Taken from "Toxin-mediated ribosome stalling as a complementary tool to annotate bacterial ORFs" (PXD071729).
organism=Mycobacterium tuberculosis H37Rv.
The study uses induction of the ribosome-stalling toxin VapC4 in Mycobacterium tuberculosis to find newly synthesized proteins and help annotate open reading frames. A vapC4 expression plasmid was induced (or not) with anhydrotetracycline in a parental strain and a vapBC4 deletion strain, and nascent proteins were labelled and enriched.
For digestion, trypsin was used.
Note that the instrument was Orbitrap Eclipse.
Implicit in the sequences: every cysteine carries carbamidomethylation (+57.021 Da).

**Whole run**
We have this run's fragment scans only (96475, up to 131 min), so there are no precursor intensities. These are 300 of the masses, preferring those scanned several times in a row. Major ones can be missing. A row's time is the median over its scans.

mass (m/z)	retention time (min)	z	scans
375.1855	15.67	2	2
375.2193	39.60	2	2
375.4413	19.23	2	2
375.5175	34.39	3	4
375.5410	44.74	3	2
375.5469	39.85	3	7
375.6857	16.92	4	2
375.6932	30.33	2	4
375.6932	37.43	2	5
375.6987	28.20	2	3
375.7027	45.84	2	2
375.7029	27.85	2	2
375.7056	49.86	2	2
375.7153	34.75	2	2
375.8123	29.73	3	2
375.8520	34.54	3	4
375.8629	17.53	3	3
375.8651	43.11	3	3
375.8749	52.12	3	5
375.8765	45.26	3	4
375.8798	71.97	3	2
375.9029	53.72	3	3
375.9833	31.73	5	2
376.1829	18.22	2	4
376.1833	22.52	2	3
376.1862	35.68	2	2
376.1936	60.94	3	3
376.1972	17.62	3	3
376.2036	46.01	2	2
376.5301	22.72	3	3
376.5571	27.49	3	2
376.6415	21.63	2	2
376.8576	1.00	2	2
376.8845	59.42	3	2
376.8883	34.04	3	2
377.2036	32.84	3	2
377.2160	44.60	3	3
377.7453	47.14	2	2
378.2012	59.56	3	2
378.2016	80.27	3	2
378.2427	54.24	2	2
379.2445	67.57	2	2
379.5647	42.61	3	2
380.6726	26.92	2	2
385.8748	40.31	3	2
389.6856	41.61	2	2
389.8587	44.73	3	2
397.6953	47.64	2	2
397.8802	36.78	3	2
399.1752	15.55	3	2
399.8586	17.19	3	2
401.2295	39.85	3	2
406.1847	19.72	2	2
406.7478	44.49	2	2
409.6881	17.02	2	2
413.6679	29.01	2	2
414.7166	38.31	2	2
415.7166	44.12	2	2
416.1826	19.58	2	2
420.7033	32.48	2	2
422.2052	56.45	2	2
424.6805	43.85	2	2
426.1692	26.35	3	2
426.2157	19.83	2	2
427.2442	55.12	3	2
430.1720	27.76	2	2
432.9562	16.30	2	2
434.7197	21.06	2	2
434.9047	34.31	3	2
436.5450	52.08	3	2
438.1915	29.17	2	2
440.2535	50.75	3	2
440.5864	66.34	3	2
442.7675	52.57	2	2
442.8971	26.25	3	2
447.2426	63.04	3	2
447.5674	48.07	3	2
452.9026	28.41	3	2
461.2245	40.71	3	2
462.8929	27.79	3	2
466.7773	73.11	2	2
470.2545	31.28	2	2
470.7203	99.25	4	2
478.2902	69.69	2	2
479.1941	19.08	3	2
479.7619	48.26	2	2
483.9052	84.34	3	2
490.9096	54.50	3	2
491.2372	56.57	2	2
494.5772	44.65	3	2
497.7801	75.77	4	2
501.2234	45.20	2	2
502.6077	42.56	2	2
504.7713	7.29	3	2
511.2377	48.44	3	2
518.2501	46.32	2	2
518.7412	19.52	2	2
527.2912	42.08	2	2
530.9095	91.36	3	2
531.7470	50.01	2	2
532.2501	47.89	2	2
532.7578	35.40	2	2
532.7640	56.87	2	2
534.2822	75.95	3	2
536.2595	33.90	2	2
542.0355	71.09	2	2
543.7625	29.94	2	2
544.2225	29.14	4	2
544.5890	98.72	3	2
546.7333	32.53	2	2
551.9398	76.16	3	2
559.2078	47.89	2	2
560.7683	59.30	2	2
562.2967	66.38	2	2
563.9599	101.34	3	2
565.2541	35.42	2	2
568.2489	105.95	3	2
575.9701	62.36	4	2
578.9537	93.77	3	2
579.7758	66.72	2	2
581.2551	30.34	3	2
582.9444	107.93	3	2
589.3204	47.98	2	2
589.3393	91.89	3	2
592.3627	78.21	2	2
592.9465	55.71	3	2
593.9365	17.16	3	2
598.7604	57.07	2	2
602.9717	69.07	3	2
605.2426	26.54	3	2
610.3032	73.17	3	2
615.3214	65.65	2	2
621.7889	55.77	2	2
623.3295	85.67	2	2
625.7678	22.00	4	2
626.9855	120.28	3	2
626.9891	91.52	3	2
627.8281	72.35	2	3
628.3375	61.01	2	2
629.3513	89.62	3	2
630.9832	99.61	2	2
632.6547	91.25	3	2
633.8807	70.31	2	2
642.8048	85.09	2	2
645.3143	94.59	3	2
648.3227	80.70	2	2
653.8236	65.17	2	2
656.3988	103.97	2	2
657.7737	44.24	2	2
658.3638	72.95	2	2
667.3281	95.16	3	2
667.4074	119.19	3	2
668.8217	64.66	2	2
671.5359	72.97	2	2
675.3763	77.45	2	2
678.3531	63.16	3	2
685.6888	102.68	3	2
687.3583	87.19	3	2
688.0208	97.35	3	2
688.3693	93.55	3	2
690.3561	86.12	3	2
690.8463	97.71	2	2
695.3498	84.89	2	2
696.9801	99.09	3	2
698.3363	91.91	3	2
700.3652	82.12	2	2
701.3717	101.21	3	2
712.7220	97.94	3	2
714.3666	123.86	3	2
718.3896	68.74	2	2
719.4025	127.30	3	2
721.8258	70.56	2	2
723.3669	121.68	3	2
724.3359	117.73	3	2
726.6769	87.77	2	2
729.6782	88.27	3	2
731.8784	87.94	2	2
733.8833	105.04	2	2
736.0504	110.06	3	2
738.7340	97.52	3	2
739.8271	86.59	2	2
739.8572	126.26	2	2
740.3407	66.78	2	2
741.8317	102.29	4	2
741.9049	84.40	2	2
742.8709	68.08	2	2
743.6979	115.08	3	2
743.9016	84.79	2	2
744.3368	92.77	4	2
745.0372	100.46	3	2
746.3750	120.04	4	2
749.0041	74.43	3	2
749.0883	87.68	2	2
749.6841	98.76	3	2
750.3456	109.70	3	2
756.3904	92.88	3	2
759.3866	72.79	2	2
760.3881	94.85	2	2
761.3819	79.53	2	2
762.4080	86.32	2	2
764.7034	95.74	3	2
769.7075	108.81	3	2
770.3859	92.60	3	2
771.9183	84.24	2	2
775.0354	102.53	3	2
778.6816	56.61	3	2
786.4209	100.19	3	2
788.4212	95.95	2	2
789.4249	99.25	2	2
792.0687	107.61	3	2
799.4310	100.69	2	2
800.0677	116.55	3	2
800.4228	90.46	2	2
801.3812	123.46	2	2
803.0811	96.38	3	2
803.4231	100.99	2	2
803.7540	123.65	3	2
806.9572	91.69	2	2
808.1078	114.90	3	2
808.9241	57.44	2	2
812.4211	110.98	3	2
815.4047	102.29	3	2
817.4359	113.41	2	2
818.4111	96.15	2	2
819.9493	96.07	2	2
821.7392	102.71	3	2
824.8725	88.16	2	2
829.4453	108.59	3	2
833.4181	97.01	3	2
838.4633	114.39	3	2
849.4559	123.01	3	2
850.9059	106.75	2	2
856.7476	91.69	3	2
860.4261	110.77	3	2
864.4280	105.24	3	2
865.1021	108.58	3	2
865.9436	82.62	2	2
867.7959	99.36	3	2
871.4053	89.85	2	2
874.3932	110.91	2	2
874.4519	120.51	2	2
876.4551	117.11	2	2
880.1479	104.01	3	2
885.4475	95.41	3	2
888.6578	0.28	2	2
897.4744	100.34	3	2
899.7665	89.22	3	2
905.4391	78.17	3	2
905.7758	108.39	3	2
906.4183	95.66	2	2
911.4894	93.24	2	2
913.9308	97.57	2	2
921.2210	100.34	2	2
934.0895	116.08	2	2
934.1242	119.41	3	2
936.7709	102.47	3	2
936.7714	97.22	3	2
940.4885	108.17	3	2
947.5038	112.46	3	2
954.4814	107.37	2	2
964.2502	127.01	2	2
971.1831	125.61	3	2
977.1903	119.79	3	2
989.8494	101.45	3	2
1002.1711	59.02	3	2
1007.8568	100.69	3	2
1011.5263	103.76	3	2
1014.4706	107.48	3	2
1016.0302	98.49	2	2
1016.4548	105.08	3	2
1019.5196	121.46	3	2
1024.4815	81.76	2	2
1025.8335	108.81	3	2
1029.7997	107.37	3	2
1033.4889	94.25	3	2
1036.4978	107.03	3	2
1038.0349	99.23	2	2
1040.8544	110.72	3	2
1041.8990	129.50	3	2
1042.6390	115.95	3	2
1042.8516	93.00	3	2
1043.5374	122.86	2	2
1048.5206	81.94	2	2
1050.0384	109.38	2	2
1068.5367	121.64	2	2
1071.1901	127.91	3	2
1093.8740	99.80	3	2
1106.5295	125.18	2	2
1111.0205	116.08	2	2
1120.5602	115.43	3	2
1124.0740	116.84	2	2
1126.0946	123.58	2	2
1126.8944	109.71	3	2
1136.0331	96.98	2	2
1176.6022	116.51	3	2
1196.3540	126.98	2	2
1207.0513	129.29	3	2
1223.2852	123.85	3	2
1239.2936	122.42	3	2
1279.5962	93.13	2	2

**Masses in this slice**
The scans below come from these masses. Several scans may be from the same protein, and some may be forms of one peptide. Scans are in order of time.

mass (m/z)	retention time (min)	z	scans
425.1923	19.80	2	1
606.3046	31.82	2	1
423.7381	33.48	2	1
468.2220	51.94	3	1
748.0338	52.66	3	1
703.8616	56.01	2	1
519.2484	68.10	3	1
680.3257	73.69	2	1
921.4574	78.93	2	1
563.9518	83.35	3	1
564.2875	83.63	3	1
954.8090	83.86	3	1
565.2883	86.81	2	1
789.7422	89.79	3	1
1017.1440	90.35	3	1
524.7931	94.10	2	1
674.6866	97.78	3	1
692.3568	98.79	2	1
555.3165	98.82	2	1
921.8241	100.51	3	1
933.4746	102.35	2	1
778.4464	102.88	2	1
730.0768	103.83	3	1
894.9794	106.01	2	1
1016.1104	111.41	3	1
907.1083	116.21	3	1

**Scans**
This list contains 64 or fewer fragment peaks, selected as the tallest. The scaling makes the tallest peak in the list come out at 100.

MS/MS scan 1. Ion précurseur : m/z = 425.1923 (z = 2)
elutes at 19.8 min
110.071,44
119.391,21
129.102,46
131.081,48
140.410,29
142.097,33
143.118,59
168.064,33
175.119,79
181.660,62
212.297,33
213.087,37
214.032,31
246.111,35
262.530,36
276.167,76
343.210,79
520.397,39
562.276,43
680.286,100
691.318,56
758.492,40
Annotated peaks: none made
Top candidate: unidentified

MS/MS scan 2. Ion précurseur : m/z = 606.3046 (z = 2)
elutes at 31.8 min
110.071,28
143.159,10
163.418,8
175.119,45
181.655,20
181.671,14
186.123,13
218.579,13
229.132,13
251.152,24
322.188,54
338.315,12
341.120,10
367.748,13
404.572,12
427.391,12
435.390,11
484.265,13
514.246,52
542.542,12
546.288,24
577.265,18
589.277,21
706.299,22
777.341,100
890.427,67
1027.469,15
Annotated peaks:
175.119	y(1) +R
577.265	y(5)
706.299	y(6) +E
777.341	y(7) +A
890.427	y(8) +L
1027.469	y(9) +H
514.246	y(9)²⁺
322.188	b(3) +LAH
251.152	int HL
110.071	imm(H)
Top candidate: LAHLAEGSEER (prob. 99%)
Protein: Nitrate reductase alpha subunit (narG, P9WJQ3)

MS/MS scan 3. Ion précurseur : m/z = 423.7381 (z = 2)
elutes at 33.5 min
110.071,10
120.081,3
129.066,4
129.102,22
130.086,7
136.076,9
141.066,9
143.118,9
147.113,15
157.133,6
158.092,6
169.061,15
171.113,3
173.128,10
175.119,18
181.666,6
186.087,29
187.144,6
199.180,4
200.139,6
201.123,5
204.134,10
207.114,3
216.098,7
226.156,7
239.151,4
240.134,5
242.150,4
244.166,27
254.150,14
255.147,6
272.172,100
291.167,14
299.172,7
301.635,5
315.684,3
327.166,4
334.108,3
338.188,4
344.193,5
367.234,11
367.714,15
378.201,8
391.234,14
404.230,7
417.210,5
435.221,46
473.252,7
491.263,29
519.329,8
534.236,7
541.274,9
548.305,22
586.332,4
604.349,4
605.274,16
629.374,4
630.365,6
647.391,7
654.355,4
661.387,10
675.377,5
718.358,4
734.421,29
Annotated peaks:
147.113	y(1) +K
204.134	y(2) +G
291.167	y(3) +S
378.201	y(4) +S
435.221	y(5) +G
548.305	y(6) +I
661.387	y(7) +L
186.087	b(2) +AN
299.172	b(3) +L
129.102	y(1)-H2O
130.086	y(1)-NH3
417.210	y(5)-H2O
169.061	b(2)-NH3
158.092	a(2)
Top candidate: ANLIGSSGK (prob. 99%)
Protein: Nitrate reductase alpha subunit (narG, P9WJQ3)
Likely co-fragmented peptide: GALAM[+15.9949]DPR, 2+, precursor 423.71. Ions: b(2) 129.066, y(1) 175.119, b(3) 242.150, y(2) 272.172, y(4) 534.236, y(5) 605.274, y(6) 718.358

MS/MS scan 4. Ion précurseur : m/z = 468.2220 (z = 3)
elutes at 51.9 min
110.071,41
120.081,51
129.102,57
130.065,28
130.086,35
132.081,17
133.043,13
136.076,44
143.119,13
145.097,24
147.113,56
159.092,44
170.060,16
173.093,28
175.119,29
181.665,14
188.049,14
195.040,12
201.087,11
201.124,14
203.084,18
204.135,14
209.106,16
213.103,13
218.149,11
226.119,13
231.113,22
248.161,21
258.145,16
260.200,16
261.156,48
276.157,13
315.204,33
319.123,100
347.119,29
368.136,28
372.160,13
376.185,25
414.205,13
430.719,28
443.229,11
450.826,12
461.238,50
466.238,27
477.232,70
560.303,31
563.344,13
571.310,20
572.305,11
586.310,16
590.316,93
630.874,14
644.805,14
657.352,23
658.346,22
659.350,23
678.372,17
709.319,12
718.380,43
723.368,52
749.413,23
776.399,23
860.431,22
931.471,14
Annotated peaks:
147.113	y(1) +K
276.157	y(2) +E
461.238	y(4) +GQ
560.303	y(5) +V
723.368	y(6) +Y
860.431	y(7) +H
430.719	y(7)²⁺
931.471	y(8) +A
466.238	y(8)²⁺
644.805	y(12)²⁺
129.102	y(1)-H2O
130.086	y(1)-NH3
258.145	y(2)-H2O
443.229	y(4)-H2O
110.071	imm(H)
136.076	imm(Y)
159.092	imm(W)
Top candidate: NGGGWAHYVGQEK (prob. 99%)
Protein: Nitrate reductase alpha subunit (narG, P9WJQ3)

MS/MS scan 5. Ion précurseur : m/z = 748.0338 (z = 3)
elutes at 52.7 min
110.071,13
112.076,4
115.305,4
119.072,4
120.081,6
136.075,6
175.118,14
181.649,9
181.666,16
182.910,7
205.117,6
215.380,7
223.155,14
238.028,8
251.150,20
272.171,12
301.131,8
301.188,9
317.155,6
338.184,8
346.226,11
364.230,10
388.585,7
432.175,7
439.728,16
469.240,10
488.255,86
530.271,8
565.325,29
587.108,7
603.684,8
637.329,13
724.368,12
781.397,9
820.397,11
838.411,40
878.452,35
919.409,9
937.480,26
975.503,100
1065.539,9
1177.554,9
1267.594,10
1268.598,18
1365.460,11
Annotated peaks:
175.118	y(1) +R
272.171	y(2) +P
205.117	y(3)²⁺ +H
565.325	y(5) +GV
781.397	y(7) +TD
878.452	y(8) +P
439.728	y(8)²⁺
975.503	y(9) +P
488.255	y(9)²⁺
1177.554	y(11) +SD
251.150	b(2) +HL
364.230	b(3) +L
637.329	b(6) +GTD
724.368	b(7) +S
838.411	b(8) +N
937.480	b(9) +V
469.240	b(9)²⁺
1065.539	b(10) +Q
1267.594	b(12) +SD
346.226	b(3)-H2O
820.397	b(8)-H2O
223.155	a(2)
110.071	imm(H)
Top candidate: HLLGTDSNVQSDPPTDGVHPR (prob. 99%)
Protein: Nitrate reductase alpha subunit (narG, P9WJQ3)

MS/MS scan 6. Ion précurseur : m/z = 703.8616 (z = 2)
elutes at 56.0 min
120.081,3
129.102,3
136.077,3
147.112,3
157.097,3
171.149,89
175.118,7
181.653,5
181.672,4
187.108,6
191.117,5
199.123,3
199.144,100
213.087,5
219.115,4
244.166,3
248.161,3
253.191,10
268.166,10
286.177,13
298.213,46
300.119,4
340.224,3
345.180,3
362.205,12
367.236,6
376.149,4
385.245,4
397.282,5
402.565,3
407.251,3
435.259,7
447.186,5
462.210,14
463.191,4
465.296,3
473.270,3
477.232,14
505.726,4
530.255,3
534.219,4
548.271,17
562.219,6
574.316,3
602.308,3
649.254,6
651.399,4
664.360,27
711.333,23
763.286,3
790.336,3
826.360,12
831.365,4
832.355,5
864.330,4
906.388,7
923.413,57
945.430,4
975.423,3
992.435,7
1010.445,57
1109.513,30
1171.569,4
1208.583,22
Annotated peaks:
147.112	y(1) +K
248.161	y(2) +T
362.205	y(3) +N
477.232	y(4) +D
548.271	y(5) +A
711.333	y(6) +Y
826.360	y(7) +D
923.413	y(8) +P
462.210	y(8)²⁺
1010.445	y(9) +S
505.726	y(9)²⁺
1109.513	y(10) +V
1208.583	y(11) +V
199.144	b(2) +VV
298.213	b(3) +V
397.282	b(4) +V
129.102	y(1)-H2O
345.180	y(3)-NH3
530.255	y(5)-H2O
906.388	y(8)-NH3
992.435	y(9)-H2O
171.149	a(2)
187.108	int VS
213.087	int PD
268.166	int VVS-H2O
286.177	int VVS
300.119	int SPD
376.149	int PDY
385.245	int VVVS
447.186	int PDYA
562.219	int PDYAD
136.077	imm(Y)
Top candidate: VVVVSPDYADNTK (prob. 99%)
Protein: Nitrate reductase alpha subunit (narG, P9WJQ3)

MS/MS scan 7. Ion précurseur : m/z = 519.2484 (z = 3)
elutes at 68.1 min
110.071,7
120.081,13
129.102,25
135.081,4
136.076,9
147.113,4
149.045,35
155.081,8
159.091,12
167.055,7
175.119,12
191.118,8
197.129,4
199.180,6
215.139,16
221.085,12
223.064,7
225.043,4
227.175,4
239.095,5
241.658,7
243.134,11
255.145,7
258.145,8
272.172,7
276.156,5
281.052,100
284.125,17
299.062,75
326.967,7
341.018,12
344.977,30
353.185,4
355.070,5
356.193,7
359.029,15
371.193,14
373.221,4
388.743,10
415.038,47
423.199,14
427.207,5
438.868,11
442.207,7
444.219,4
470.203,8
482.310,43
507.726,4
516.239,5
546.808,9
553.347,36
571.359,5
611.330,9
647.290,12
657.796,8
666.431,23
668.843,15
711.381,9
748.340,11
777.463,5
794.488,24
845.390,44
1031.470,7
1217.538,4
Annotated peaks:
175.119	y(1) +R
427.207	y(3) +HD
647.290	y(5) +GY
748.340	y(6) +T
845.390	y(7) +P
423.199	y(7)²⁺
1031.470	y(8) +W
516.239	y(8)²⁺
1217.538	y(10) +GE
657.796	y(11)²⁺ +P
438.868	y(11)³⁺
507.726	y(8)-NH3²⁺
110.071	imm(H)
136.076	imm(Y)
159.091	imm(W)
Top candidate: AGLPGEWPTGYHDR (prob. 99%)
Protein: Nitrate reductase alpha subunit (narG, P9WJQ3)
Likely co-fragmented peptide: LEQLAPLPR, 2+, precursor 518.81. Ions: b(2) 243.134, y(2) 272.172, b(3) 371.193, y(4) 482.310, y(5) 553.347, y(6) 666.431, y(7) 794.488

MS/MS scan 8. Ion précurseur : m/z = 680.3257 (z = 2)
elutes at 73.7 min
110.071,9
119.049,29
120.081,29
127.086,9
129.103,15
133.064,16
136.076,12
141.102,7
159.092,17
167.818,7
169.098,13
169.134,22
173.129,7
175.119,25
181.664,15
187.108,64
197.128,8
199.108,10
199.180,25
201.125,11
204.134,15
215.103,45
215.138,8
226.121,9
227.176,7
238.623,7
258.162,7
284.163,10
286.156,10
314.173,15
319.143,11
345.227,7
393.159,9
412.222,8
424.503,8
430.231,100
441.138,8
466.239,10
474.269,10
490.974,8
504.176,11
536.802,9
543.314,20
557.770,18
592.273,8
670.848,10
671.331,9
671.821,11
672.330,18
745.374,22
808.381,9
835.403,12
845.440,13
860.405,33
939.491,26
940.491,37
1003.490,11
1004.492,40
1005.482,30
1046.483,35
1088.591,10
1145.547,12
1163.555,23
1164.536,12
Annotated peaks:
204.134	y(2) +GK
430.231	y(4) +PE
543.314	y(5) +I
745.374	y(7) +SD
860.405	y(8) +D
1046.483	y(9) +W
1145.547	y(10) +V
215.103	b(2) +DV
314.173	b(3) +V
129.103	y(1)-H2O
412.222	y(4)-H2O
187.108	a(2)
504.176	int WDSD
159.092	imm(W)
Top candidate: DVVWDSDIPEGK (prob. 99%)
Protein: Nitrate reductase alpha subunit (narG, P9WJQ3)

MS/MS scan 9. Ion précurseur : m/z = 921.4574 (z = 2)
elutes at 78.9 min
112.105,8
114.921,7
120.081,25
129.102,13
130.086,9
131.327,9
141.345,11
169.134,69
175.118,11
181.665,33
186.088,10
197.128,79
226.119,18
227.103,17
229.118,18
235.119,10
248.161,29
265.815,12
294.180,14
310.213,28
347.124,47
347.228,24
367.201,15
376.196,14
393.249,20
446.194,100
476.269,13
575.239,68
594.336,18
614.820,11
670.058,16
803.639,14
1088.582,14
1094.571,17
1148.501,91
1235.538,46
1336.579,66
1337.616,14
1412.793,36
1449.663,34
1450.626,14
Annotated peaks:
175.118	y(1) +R
376.196	y(4) +SGG
1148.501	y(11)
1235.538	y(12) +S
1336.579	y(13) +T
1449.663	y(14) +I
197.128	b(2) +PV
294.180	b(3) +P
393.249	b(4) +V
575.239	y(6)-NH3
1088.582	b(10)-H2O
169.134	a(2)
227.103	int PE
310.213	int PVI
Top candidate: PVPVITSPEWSGSESGGR (prob. 90%)
Protein: Nitrate reductase alpha subunit (narG, P9WJQ3)

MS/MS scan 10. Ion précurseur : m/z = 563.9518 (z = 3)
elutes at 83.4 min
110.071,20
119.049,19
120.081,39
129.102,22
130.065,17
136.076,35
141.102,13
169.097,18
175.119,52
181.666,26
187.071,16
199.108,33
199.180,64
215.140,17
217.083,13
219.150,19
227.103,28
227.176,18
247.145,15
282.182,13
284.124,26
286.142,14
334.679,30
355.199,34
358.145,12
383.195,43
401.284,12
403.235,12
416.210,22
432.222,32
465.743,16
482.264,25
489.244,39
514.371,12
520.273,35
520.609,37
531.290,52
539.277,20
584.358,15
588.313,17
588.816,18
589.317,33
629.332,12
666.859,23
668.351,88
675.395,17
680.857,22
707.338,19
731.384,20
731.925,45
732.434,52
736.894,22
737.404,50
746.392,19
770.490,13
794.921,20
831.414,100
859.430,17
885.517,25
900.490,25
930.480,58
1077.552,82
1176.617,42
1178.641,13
Annotated peaks:
175.119	y(1) +R
432.222	y(3) +QE
531.290	y(4) +V
668.351	y(5) +H
334.679	y(5)²⁺
831.414	y(6) +Y
416.210	y(6)²⁺
930.480	y(7) +V
465.743	y(7)²⁺
1077.552	y(8) +F
539.277	y(8)²⁺
1176.617	y(9) +V
588.816	y(9)²⁺
666.859	y(11)²⁺ +GV
731.384	y(12)²⁺ +E
520.273	y(13)³⁺ +P
358.145	b(3) +MPE
859.430	b(8)
187.071	int EG
199.108	int PE-CO
219.150	int VF-CO
227.103	int PE
247.145	int VF
284.124	int PEG
286.142	int EGV
383.195	int PEGV
403.235	int GVVF
482.264	int PEGVV
629.332	int PEGVVF
110.071	imm(H)
120.081	imm(F)
136.076	imm(Y)
520.609	y(13)³⁺ iso1
Top candidate: MPEGVVFVYHVQER (prob. 99%)
Protein: Nitrate reductase alpha subunit (narG, P9WJQ3)

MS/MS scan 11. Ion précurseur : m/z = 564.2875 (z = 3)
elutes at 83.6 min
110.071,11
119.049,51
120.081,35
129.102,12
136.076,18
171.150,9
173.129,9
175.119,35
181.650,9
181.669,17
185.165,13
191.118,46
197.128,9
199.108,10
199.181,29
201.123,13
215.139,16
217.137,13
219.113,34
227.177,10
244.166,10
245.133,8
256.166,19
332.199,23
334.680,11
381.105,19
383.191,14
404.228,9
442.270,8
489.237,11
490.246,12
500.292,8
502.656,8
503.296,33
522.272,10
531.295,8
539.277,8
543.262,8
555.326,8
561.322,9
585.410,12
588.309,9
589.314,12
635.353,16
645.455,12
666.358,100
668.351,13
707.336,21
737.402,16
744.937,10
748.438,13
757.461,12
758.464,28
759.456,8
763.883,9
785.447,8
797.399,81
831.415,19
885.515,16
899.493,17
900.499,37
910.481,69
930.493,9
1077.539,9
Annotated peaks:
175.119	y(1) +R
531.295	y(4) +VQE
668.351	y(5) +H
334.680	y(5)²⁺
831.415	y(6) +Y
930.493	y(7) +V
1077.539	y(8) +F
539.277	y(8)²⁺
110.071	imm(H)
120.081	imm(F)
136.076	imm(Y)
Top candidate: MPEGVVFVYHVQER via the M+1 peak (prob. 85%)
Protein: Nitrate reductase alpha subunit (narG, P9WJQ3)

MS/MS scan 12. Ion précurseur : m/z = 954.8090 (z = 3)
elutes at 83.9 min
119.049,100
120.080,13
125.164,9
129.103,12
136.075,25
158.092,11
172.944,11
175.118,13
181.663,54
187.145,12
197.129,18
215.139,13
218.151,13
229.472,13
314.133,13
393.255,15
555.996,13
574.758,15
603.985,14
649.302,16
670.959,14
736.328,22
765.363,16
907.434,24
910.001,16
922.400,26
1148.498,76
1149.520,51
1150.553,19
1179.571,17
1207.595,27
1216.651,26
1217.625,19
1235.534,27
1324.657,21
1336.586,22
Annotated peaks:
175.118	y(1) +R
649.302	y(7)
736.328	y(8) +S
922.400	y(9) +W
1148.498	y(11) +PE
574.758	y(11)²⁺
1235.534	y(12) +S
1336.586	y(13) +T
215.139	b(2) +IT
1216.651	b(11)
158.092	y(1)-NH3
197.129	b(2)-H2O
187.145	a(2)
393.255	int PVPV
136.075	imm(Y)
Top candidate: ITYADTQARPVPVITSPEWSGSESGGR via the M+1 peak (prob. 85%)
Protein: Nitrate reductase alpha subunit (narG, P9WJQ3)

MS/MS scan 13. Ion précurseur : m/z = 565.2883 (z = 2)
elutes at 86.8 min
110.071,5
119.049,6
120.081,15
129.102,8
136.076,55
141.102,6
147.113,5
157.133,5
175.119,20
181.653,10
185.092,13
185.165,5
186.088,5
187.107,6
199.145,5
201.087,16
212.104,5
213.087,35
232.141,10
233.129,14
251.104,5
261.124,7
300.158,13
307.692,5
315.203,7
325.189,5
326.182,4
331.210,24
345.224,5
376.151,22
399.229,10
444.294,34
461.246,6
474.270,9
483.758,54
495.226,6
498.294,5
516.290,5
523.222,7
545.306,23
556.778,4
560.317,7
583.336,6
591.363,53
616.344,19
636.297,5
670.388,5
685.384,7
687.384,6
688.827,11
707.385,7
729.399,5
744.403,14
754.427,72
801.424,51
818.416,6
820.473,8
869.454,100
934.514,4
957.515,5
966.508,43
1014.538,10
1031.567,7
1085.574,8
Annotated peaks:
175.119	y(1) +R
232.141	y(2) +G
331.210	y(3) +V
444.294	y(4) +I
591.363	y(5) +F
754.427	y(6) +Y
869.454	y(7) +D
966.508	y(8) +P
483.758	y(8)²⁺
261.124	b(2) +YP
376.151	b(3) +D
233.129	a(2)
556.778	parent-NH3²⁺
185.092	int PD-CO
213.087	int PD
523.222	int PDYF
120.081	imm(F)
136.076	imm(Y)
Top candidate: YPDYFIVGR (prob. 99%)
Protein: UPF0336 protein Rv0637 (Rv0637, P9WFJ9)
Likely co-fragmented peptide: AEVVVIAGGVGGAAAEAVR, 3+, precursor 565.99. Ions: b(2) 201.087, b(3) 300.158, y(3) 345.224, y(4) 474.270, b(5) 498.294, y(5) 545.306, y(6) 616.344, y(7) 687.384, y(8) 744.403, y(9) 801.424, y(11) 957.515, y(12) 1014.538, y(13) 1085.574

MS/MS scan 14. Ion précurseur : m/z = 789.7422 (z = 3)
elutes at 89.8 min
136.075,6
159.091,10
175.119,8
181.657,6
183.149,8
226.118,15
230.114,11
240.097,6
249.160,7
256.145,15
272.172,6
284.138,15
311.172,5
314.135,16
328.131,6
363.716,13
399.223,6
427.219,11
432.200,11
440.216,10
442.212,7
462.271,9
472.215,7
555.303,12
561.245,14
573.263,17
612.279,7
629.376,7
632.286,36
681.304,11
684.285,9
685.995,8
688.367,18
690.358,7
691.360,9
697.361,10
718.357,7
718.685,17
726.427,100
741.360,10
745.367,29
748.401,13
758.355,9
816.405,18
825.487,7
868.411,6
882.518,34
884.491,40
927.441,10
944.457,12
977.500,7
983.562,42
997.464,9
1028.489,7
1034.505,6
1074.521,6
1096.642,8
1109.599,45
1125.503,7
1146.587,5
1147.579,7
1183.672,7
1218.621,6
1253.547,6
Annotated peaks:
175.119	y(1) +R
629.376	y(6)
726.427	y(7) +P
363.716	y(7)²⁺
825.487	y(8) +V
882.518	y(9) +G
983.562	y(10) +T
1096.642	y(11) +I
1183.672	y(12) +S
230.114	b(2) +TQ
472.215	b(4) +QN
573.263	b(5) +T
741.360	b(7) +PA
927.441	b(8) +W
1253.547	b(11)-H2O
612.279	int PAWQE
159.091	imm(W)
Top candidate: TQQNTPAWQESITGVPAAQAIR (prob. 99%)
Protein: Nitrate reductase alpha subunit (narG, P9WJQ3)
Likely co-fragmented peptide: TDPIPVDQEDLAEQAIAECPR, 3+, precursor 789.71. Ions: y(2) 272.172, b(3) 314.135, b(4) 427.219, y(3) 432.200, y(4) 561.245, y(5) 632.286, y(6) 745.367, y(7) 816.405, y(8) 944.457

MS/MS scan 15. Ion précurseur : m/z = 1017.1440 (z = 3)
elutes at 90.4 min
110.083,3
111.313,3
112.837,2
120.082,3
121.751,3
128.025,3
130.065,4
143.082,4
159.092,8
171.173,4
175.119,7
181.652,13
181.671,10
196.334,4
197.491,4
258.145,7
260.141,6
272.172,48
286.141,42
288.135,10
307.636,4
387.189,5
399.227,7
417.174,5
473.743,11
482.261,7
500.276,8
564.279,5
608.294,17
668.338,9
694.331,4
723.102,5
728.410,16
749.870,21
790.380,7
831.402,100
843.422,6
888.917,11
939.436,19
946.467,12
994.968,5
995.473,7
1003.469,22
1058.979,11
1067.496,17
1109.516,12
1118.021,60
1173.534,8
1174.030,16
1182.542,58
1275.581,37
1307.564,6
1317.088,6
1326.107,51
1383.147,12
Annotated peaks:
175.119	y(1) +R
272.172	y(2) +P
564.279	y(4) +YE
790.380	y(6) +PE
946.467	y(7) +R
473.743	y(7)²⁺
608.294	y(10)²⁺ +GPD
749.870	y(13)²⁺ +PSV
831.402	y(14)²⁺ +Y
888.917	y(15)²⁺ +D
939.436	y(16)²⁺ +T
1003.469	y(17)²⁺ +Q
1067.496	y(18)²⁺ +Q
1118.021	y(19)²⁺ +T
1182.542	y(20)²⁺ +E
1275.581	y(21)²⁺ +W
1326.107	y(22)²⁺ +T
286.141	b(3) +DGI
399.227	b(4) +I
500.276	b(5) +T
1058.979	y(18)-NH3²⁺
1109.516	y(19)-NH3²⁺
1173.534	y(20)-H2O²⁺
1174.030	y(20)-NH3²⁺
1317.088	y(22)-H2O²⁺
482.261	b(5)-H2O
668.338	b(6)-H2O
258.145	a(3)
260.141	int TW-CO
288.135	int TW
159.092	imm(W)
Top candidate: DGIITWETQQTDYPSVGPDRPEYEPR (prob. 99%)
Protein: Nitrate reductase alpha subunit (narG, P9WJQ3)

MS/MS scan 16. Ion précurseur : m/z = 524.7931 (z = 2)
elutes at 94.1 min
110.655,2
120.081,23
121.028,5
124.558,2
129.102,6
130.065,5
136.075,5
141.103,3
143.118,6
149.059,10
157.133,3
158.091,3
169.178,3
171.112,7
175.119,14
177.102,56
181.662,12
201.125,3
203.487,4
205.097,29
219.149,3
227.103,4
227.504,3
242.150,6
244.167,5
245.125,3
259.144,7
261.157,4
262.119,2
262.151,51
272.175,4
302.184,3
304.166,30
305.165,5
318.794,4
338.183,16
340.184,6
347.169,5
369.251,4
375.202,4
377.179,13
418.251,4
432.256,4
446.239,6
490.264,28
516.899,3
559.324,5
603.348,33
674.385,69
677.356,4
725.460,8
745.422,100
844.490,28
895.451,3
Annotated peaks:
175.119	y(1) +R
262.151	y(2) +S
377.179	y(3) +D
490.264	y(4) +L
603.348	y(5) +L
674.385	y(6) +A
745.422	y(7) +A
844.490	y(8) +V
205.097	b(2) +GF
304.166	b(3) +V
375.202	b(4) +A
446.239	b(5) +A
559.324	b(6) +L
158.091	y(1)-NH3
245.125	y(2)-NH3
177.102	a(2)
143.118	int VA-CO
171.112	int VA
242.150	int VAA
369.251	int AALL
120.081	imm(F)
Top candidate: GFVAALLDSR (prob. 99%)
Protein: Uncharacterized protein Rv1525 (wbbL2, P9WLV3)

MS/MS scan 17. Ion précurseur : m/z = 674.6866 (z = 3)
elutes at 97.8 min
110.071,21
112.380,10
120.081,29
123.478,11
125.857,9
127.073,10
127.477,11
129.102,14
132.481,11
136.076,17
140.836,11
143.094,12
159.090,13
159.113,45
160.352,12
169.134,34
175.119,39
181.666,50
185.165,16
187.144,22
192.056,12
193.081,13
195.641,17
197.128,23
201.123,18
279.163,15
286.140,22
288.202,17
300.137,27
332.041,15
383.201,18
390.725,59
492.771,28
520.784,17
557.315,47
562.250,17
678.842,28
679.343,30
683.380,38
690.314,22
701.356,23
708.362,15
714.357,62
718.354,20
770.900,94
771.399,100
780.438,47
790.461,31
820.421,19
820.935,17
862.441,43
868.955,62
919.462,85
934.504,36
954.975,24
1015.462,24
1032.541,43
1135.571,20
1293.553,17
Annotated peaks:
175.119	y(1) +R
557.315	y(4) +PER
279.163	y(4)²⁺
492.771	y(8)²⁺
678.842	y(11)²⁺ +WAD
714.357	y(12)²⁺ +A
770.900	y(13)²⁺ +L
820.421	y(14)²⁺ +V
868.955	y(15)²⁺ +P
954.975	y(17)²⁺ +GD
286.140	b(3) +LGD
383.201	int PER
159.090	imm(W)
679.343	y(11)²⁺ iso1
771.399	y(13)²⁺ iso1
Top candidate: LGDPVLAWADIQADPERR (prob. 99%)
Protein: Nitrate reductase alpha subunit (narG, P9WJQ3)

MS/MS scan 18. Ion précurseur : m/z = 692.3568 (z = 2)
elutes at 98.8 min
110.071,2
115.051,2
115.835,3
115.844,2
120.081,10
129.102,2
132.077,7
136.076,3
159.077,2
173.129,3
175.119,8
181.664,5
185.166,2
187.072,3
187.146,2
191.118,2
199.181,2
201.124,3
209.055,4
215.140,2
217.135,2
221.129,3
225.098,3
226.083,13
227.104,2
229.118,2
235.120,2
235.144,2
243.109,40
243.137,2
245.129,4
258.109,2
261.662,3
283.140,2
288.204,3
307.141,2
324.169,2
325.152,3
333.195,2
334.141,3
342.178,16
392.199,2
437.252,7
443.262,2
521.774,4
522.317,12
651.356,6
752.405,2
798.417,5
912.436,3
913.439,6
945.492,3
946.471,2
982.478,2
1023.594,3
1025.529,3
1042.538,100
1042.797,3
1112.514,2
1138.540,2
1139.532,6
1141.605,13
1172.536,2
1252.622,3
Annotated peaks:
175.119	y(1) +R
437.252	y(3) +YV
798.417	y(6) +FVD
945.492	y(7) +F
1042.538	y(8) +P
521.774	y(8)²⁺
1141.605	y(9) +V
243.109	b(2) +NQ
342.178	b(3) +V
225.098	b(2)-H2O
226.083	b(2)-NH3
324.169	b(3)-H2O
325.152	b(3)-NH3
217.135	int PF-CO
245.129	int PF
392.199	int PFF
120.081	imm(F)
136.076	imm(Y)
Top candidate: NQVPFFVDYVR (prob. 99%)
Protein: Nitrate reductase alpha subunit (narG, P9WJQ3)

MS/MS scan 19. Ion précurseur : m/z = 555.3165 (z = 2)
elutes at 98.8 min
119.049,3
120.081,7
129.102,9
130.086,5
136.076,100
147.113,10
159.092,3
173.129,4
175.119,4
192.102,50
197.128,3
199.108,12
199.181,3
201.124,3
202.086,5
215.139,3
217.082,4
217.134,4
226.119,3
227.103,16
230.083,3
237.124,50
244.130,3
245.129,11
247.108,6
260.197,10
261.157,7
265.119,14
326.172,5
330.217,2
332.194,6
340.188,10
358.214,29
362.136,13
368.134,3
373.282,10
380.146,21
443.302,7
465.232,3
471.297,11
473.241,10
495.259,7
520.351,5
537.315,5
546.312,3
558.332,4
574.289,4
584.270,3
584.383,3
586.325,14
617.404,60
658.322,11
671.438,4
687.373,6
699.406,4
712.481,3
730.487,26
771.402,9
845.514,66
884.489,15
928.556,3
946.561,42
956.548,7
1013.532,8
Annotated peaks:
147.113	y(1) +K
260.197	y(2) +I
373.282	y(3) +L
520.351	y(4) +F
617.404	y(5) +P
730.487	y(6) +L
845.514	y(7) +D
946.561	y(8) +T
265.119	b(2) +YT
380.146	b(3) +D
129.102	y(1)-H2O
130.086	y(1)-NH3
928.556	y(8)-H2O
247.108	b(2)-H2O
362.136	b(3)-H2O
237.124	a(2)
546.312	parent-H2O²⁺
217.082	int TD
217.134	int PF-CO
245.129	int PF
326.172	int DLP
358.214	int LPF
471.297	int LPFL
473.241	int DLPF
120.081	imm(F)
136.076	imm(Y)
Top candidate: YTDLPFLIK (prob. 99%)
Protein: Nitrate reductase alpha subunit (narG, P9WJQ3)

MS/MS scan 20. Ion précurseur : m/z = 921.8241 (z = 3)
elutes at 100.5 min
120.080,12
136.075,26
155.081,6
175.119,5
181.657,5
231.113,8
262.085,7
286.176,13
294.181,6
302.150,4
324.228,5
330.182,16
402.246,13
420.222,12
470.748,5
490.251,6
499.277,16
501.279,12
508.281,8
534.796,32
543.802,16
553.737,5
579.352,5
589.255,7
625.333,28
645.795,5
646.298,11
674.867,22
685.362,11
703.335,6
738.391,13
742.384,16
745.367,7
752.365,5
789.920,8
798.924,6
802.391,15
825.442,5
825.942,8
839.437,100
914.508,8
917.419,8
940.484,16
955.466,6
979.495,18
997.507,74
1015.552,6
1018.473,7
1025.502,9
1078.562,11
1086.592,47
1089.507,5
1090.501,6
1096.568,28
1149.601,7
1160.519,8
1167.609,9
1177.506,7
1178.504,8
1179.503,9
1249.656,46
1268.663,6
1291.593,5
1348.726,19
Annotated peaks:
175.119	y(1) +R
402.246	y(3) +VQ
685.362	y(6) +PAD
742.384	y(7) +G
839.437	y(8) +P
420.222	y(8)²⁺
940.484	y(9) +T
470.748	y(9)²⁺
997.507	y(10) +G
1096.568	y(11) +V
1167.609	y(12) +A
1268.663	y(13) +T
324.228	b(3) +IPL
914.508	b(10)
1015.552	b(11) +T
1086.592	b(12) +A
1249.656	b(13) +Y
1348.726	b(14) +V
979.495	y(10)-H2O
490.251	y(10)-H2O²⁺
1078.562	y(11)-H2O
1149.601	y(12)-H2O
155.081	int PG
120.080	imm(F)
136.075	imm(Y)
Top candidate: IPLPGPGPGQTAYVFTAVGTPGPADVQR (prob. 98%)
Protein: Conserved ala-, pro-rich protein (Rv1157c, O06555)
Likely co-fragmented peptide: NM[+15.9949]ITGAAQMDGAILVVAATDGPM[+15.9949]PQTR, 3+, precursor 921.11. Ions: b(2) 262.085, y(4) 501.279, y(6) 745.367, y(7) 802.391, y(8) 917.419

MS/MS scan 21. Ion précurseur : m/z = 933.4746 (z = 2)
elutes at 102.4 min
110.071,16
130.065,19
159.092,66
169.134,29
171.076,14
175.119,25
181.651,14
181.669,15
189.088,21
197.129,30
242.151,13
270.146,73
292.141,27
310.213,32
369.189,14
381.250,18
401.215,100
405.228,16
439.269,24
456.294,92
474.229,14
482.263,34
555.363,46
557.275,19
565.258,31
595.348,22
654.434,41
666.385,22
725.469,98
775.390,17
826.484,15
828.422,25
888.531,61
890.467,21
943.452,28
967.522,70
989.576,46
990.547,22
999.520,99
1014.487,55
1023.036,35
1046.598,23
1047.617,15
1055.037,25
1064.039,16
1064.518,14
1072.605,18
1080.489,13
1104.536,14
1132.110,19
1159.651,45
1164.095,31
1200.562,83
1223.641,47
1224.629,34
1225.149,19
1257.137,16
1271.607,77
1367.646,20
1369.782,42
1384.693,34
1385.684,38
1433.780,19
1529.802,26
Annotated peaks:
175.119	y(1) +R
401.215	y(3) +PE
828.422	y(7)
943.452	y(8) +D
1014.487	y(9) +A
1200.562	y(10) +W
1271.607	y(11) +A
1384.693	y(12) +L
482.263	b(5)
595.348	b(6) +L
666.385	b(7) +A
310.213	int PVL
381.250	int PVLA
159.092	imm(W)
1385.684	y(12) iso1
Top candidate: LGDPVLAWADIQADPER (prob. 99%)
Protein: Nitrate reductase alpha subunit (narG, P9WJQ3)
Likely co-fragmented peptide: TSVWTVEPGHICPISM[+15.9949]TYAVVPALR, 3+, precursor 934.14. Ions: b(2) 189.088, y(4) 456.294, y(5) 555.363, y(6) 654.434, y(7) 725.469, y(8) 888.531, y(9) 989.576, b(12) 1367.646, y(13) 1433.780

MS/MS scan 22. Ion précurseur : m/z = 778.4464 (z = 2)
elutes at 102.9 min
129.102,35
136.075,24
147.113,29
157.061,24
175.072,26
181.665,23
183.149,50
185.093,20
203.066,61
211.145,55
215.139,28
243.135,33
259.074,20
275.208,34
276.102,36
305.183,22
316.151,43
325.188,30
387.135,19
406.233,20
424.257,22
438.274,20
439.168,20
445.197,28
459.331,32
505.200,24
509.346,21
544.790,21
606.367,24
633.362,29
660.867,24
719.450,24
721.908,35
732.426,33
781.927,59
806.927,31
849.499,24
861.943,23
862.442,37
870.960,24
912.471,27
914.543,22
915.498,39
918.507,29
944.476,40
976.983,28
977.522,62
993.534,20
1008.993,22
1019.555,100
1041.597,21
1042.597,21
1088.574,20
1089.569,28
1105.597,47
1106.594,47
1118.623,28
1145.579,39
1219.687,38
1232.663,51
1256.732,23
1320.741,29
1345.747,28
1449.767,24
Annotated peaks:
147.113	y(1) +K
305.183	y(3) +TG
406.233	y(4) +T
633.362	y(6) +NL
732.426	y(7) +V
918.507	y(8) +W
1019.555	y(9) +T
1118.623	y(10) +V
1232.663	y(11) +N
1345.747	y(12) +L
721.908	y(13)²⁺ +P
211.145	b(2) +LP
438.274	b(4) +LN
129.102	y(1)-H2O
183.149	a(2)
325.188	int PLN
424.257	int PLNV
Top candidate: LPLNVTWVNLTTGK (prob. 99%)
Protein: Conserved ala-, pro-rich protein (Rv1157c, O06555)
Likely co-fragmented peptide: SDLEM[+15.9949]QYETLQEELM[+15.9949]ALKK, 3+, precursor 777.71. Ions: b(2) 203.066, y(2) 275.208, b(3) 316.151, b(4) 445.197, y(4) 459.331, y(5) 606.367, y(6) 719.450, y(9) 1105.597

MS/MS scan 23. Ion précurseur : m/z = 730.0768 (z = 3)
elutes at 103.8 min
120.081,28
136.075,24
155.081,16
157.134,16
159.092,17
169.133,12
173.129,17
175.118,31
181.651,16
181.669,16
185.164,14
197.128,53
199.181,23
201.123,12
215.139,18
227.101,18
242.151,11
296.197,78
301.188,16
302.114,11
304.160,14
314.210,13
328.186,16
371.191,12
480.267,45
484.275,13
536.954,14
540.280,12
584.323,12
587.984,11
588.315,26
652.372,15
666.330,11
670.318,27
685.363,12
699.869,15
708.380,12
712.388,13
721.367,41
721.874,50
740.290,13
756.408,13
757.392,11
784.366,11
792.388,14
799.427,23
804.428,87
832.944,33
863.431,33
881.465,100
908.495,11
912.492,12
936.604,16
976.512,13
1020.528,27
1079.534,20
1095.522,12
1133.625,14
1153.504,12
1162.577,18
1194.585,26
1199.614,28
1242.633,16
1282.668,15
Annotated peaks:
175.118	y(1) +R
480.267	y(4) +HPA
708.380	y(6) +LD
908.495	y(8) +SL
1199.614	y(10) +YQ
804.428	y(14)²⁺
832.944	y(15)²⁺ +G
881.465	y(16)²⁺ +P
215.139	b(2) +IT
314.210	b(3) +V
197.128	b(2)-H2O
296.197	b(3)-H2O
136.075	imm(Y)
Top candidate: ITVLPGPPTIYQSLLDHPAR (prob. 99%)
Protein: 3-[(3aS,4S,7aS)-7a-methyl-1,5-dioxo-octahydro-1H-inden-4-yl]propanoyl:CoA ligase (fadD3, P96843)

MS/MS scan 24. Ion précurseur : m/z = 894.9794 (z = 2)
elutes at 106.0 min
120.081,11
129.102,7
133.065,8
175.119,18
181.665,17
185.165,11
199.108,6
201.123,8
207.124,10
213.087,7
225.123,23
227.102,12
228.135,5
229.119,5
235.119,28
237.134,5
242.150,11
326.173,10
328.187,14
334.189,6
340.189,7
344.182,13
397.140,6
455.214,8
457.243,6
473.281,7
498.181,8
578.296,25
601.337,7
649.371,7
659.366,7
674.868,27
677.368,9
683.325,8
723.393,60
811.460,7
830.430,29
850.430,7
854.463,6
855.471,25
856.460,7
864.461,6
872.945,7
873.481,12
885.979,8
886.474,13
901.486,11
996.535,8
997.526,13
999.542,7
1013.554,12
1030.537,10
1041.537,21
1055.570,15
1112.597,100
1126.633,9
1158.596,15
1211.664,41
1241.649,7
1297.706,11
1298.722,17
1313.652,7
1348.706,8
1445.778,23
Annotated peaks:
175.119	y(1) +R
659.366	y(5)
901.486	y(7) +LE
1055.570	y(9) +GP
1112.597	y(10) +G
1211.664	y(11) +V
1348.706	y(12) +H
674.868	y(12)²⁺
1445.778	y(13) +P
723.393	y(13)²⁺
344.182	b(3) +[+42.0106]-TVT
578.296	b(5) +PH
677.368	b(6) +V
225.123	b(2)-H2O
326.173	b(3)-H2O
649.371	a(6)
885.979	parent-H2O²⁺
886.474	parent-NH3²⁺
199.108	int TP
201.123	int VT
207.124	int PH-CO
235.119	int PH
237.134	int HV
334.189	int PHV
340.189	int PLE
Top candidate: [+42.0106]-TVTPHVGGPLEELLER (prob. 99%)
Protein: Nitrate reductase alpha subunit (narG, P9WJQ3)

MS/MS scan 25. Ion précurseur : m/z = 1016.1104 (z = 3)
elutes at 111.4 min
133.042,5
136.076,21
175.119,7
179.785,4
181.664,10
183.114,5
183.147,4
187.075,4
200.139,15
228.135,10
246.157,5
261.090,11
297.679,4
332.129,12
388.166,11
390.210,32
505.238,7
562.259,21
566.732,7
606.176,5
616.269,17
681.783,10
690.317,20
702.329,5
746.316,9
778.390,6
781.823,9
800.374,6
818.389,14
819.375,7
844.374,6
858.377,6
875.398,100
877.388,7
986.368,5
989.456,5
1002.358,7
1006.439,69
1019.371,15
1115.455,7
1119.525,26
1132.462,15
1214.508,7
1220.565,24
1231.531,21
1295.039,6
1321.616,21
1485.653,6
Annotated peaks:
175.119	y(1) +R
246.157	y(2) +A
390.210	y(4) +GS
505.238	y(5) +D
562.259	y(6) +G
690.317	y(7) +Q
875.398	y(9) +GQ
1006.439	y(10) +M
1119.525	y(11) +L
1220.565	y(12) +T
1321.616	y(13) +T
228.135	b(2) +NL
388.166	b(3) +C
1019.371	b(9)
1132.462	b(10) +L
1231.531	b(11) +V
800.374	y(8)-H2O
858.377	y(9)-NH3
1002.358	b(9)-NH3
1214.508	b(11)-NH3
200.139	a(2)
261.090	int ME
332.129	int MEA
133.042	imm(C(cam))
136.076	imm(Y)
Top candidate: NLCTNDDGELVMEAYTTLMGQQGDGSAR (prob. 99%)
Protein: UPF0336 protein Rv0637 (Rv0637, P9WFJ9)

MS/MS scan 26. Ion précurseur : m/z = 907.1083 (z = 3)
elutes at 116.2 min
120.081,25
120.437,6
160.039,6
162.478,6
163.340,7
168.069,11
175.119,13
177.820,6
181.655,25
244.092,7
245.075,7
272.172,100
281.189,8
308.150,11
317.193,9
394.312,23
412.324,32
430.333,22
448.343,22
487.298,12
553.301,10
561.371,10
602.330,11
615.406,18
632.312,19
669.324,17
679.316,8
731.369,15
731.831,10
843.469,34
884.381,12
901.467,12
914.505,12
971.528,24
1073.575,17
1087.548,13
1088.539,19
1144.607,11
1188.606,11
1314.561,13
Annotated peaks:
175.119	y(1) +R
317.193	y(3) +AA
487.298	y(5) +AV
602.330	y(6) +D
843.469	y(9) +GAL
914.505	y(10) +A
971.528	y(11) +G
1314.561	b(12)
120.081	imm(F)
Top candidate: VPVEADDGTWDEFIATGAGALDAVAAR via the M+2 peak (prob. 90%)
Protein: 3-[(3aS,4S,7aS)-7a-methyl-1,5-dioxo-octahydro-1H-inden-4-yl]propanoyl:CoA ligase (fadD3, P96843)

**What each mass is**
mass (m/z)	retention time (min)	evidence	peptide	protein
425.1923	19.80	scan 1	not assigned	-
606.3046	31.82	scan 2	LAHLAEGSEER	narG
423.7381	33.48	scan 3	ANLIGSSGK	narG
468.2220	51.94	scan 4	NGGGWAHYVGQEK	narG
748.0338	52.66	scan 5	HLLGTDSNVQSDPPTDGVHPR	narG
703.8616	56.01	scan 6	VVVVSPDYADNTK	narG
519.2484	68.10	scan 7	AGLPGEWPTGYHDR	narG
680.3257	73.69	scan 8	DVVWDSDIPEGK	narG
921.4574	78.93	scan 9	PVPVITSPEWSGSESGGR	narG
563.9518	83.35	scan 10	MPEGVVFVYHVQER	narG
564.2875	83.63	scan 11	MPEGVVFVYHVQER via the M+1 peak	narG
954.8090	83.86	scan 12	ITYADTQARPVPVITSPEWSGSESGGR via the M+1 peak	narG
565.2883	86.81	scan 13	YPDYFIVGR	Rv0637
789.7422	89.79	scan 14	TQQNTPAWQESITGVPAAQAIR	narG
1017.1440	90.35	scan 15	DGIITWETQQTDYPSVGPDRPEYEPR	narG
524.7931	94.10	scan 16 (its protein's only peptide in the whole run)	GFVAALLDSR	wbbL2 (rests on one peptide)
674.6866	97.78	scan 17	LGDPVLAWADIQADPERR	narG
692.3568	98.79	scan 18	NQVPFFVDYVR	narG
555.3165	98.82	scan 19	YTDLPFLIK	narG
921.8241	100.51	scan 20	IPLPGPGPGQTAYVFTAVGTPGPADVQR	Conserved ala-, pro-rich protein (O06555)
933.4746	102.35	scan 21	LGDPVLAWADIQADPER	narG
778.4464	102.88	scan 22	LPLNVTWVNLTTGK	Conserved ala-, pro-rich protein (O06555)
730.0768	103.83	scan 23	ITVLPGPPTIYQSLLDHPAR	fadD3
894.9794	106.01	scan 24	[+42.0106]-TVTPHVGGPLEELLER	narG
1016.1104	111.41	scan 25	NLCTNDDGELVMEAYTTLMGQQGDGSAR	Rv0637
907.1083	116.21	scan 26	VPVEADDGTWDEFIATGAGALDAVAAR via the M+2 peak	fadD3

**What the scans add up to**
- Scans 2, 3, 4, 5, 6, 7, 8, 9, 10, 11, 12, 14, 15, 17, 18, 19, 21 and 24: 17 peptides of Nitrate reductase alpha subunit (narG, P9WJQ3). These scans cover residues 2-17, 76-101, 139-156, 288-300, 332-342, 344-352, 484-519, 569-581, 713-721, 729-761, 980-990, 992-1018 and 1153-1166 of its 1232 residues.
- Scans 13 and 25: 2 peptides of UPF0336 protein Rv0637 (Rv0637, P9WFJ9). These scans cover residues 14-22 and 125-152 of its 166 residues.
- Scans 20 and 22: 2 peptides of Conserved ala-, pro-rich protein (Rv1157c, O06555). These scans cover residues 272-313 of its 371 residues.
- Scans 23 and 26: 2 peptides of 3-[(3aS,4S,7aS)-7a-methyl-1,5-dioxo-octahydro-1H-inden-4-yl]propanoyl:CoA ligase (fadD3, P96843). These scans cover residues 136-162 and 259-278 of its 507 residues.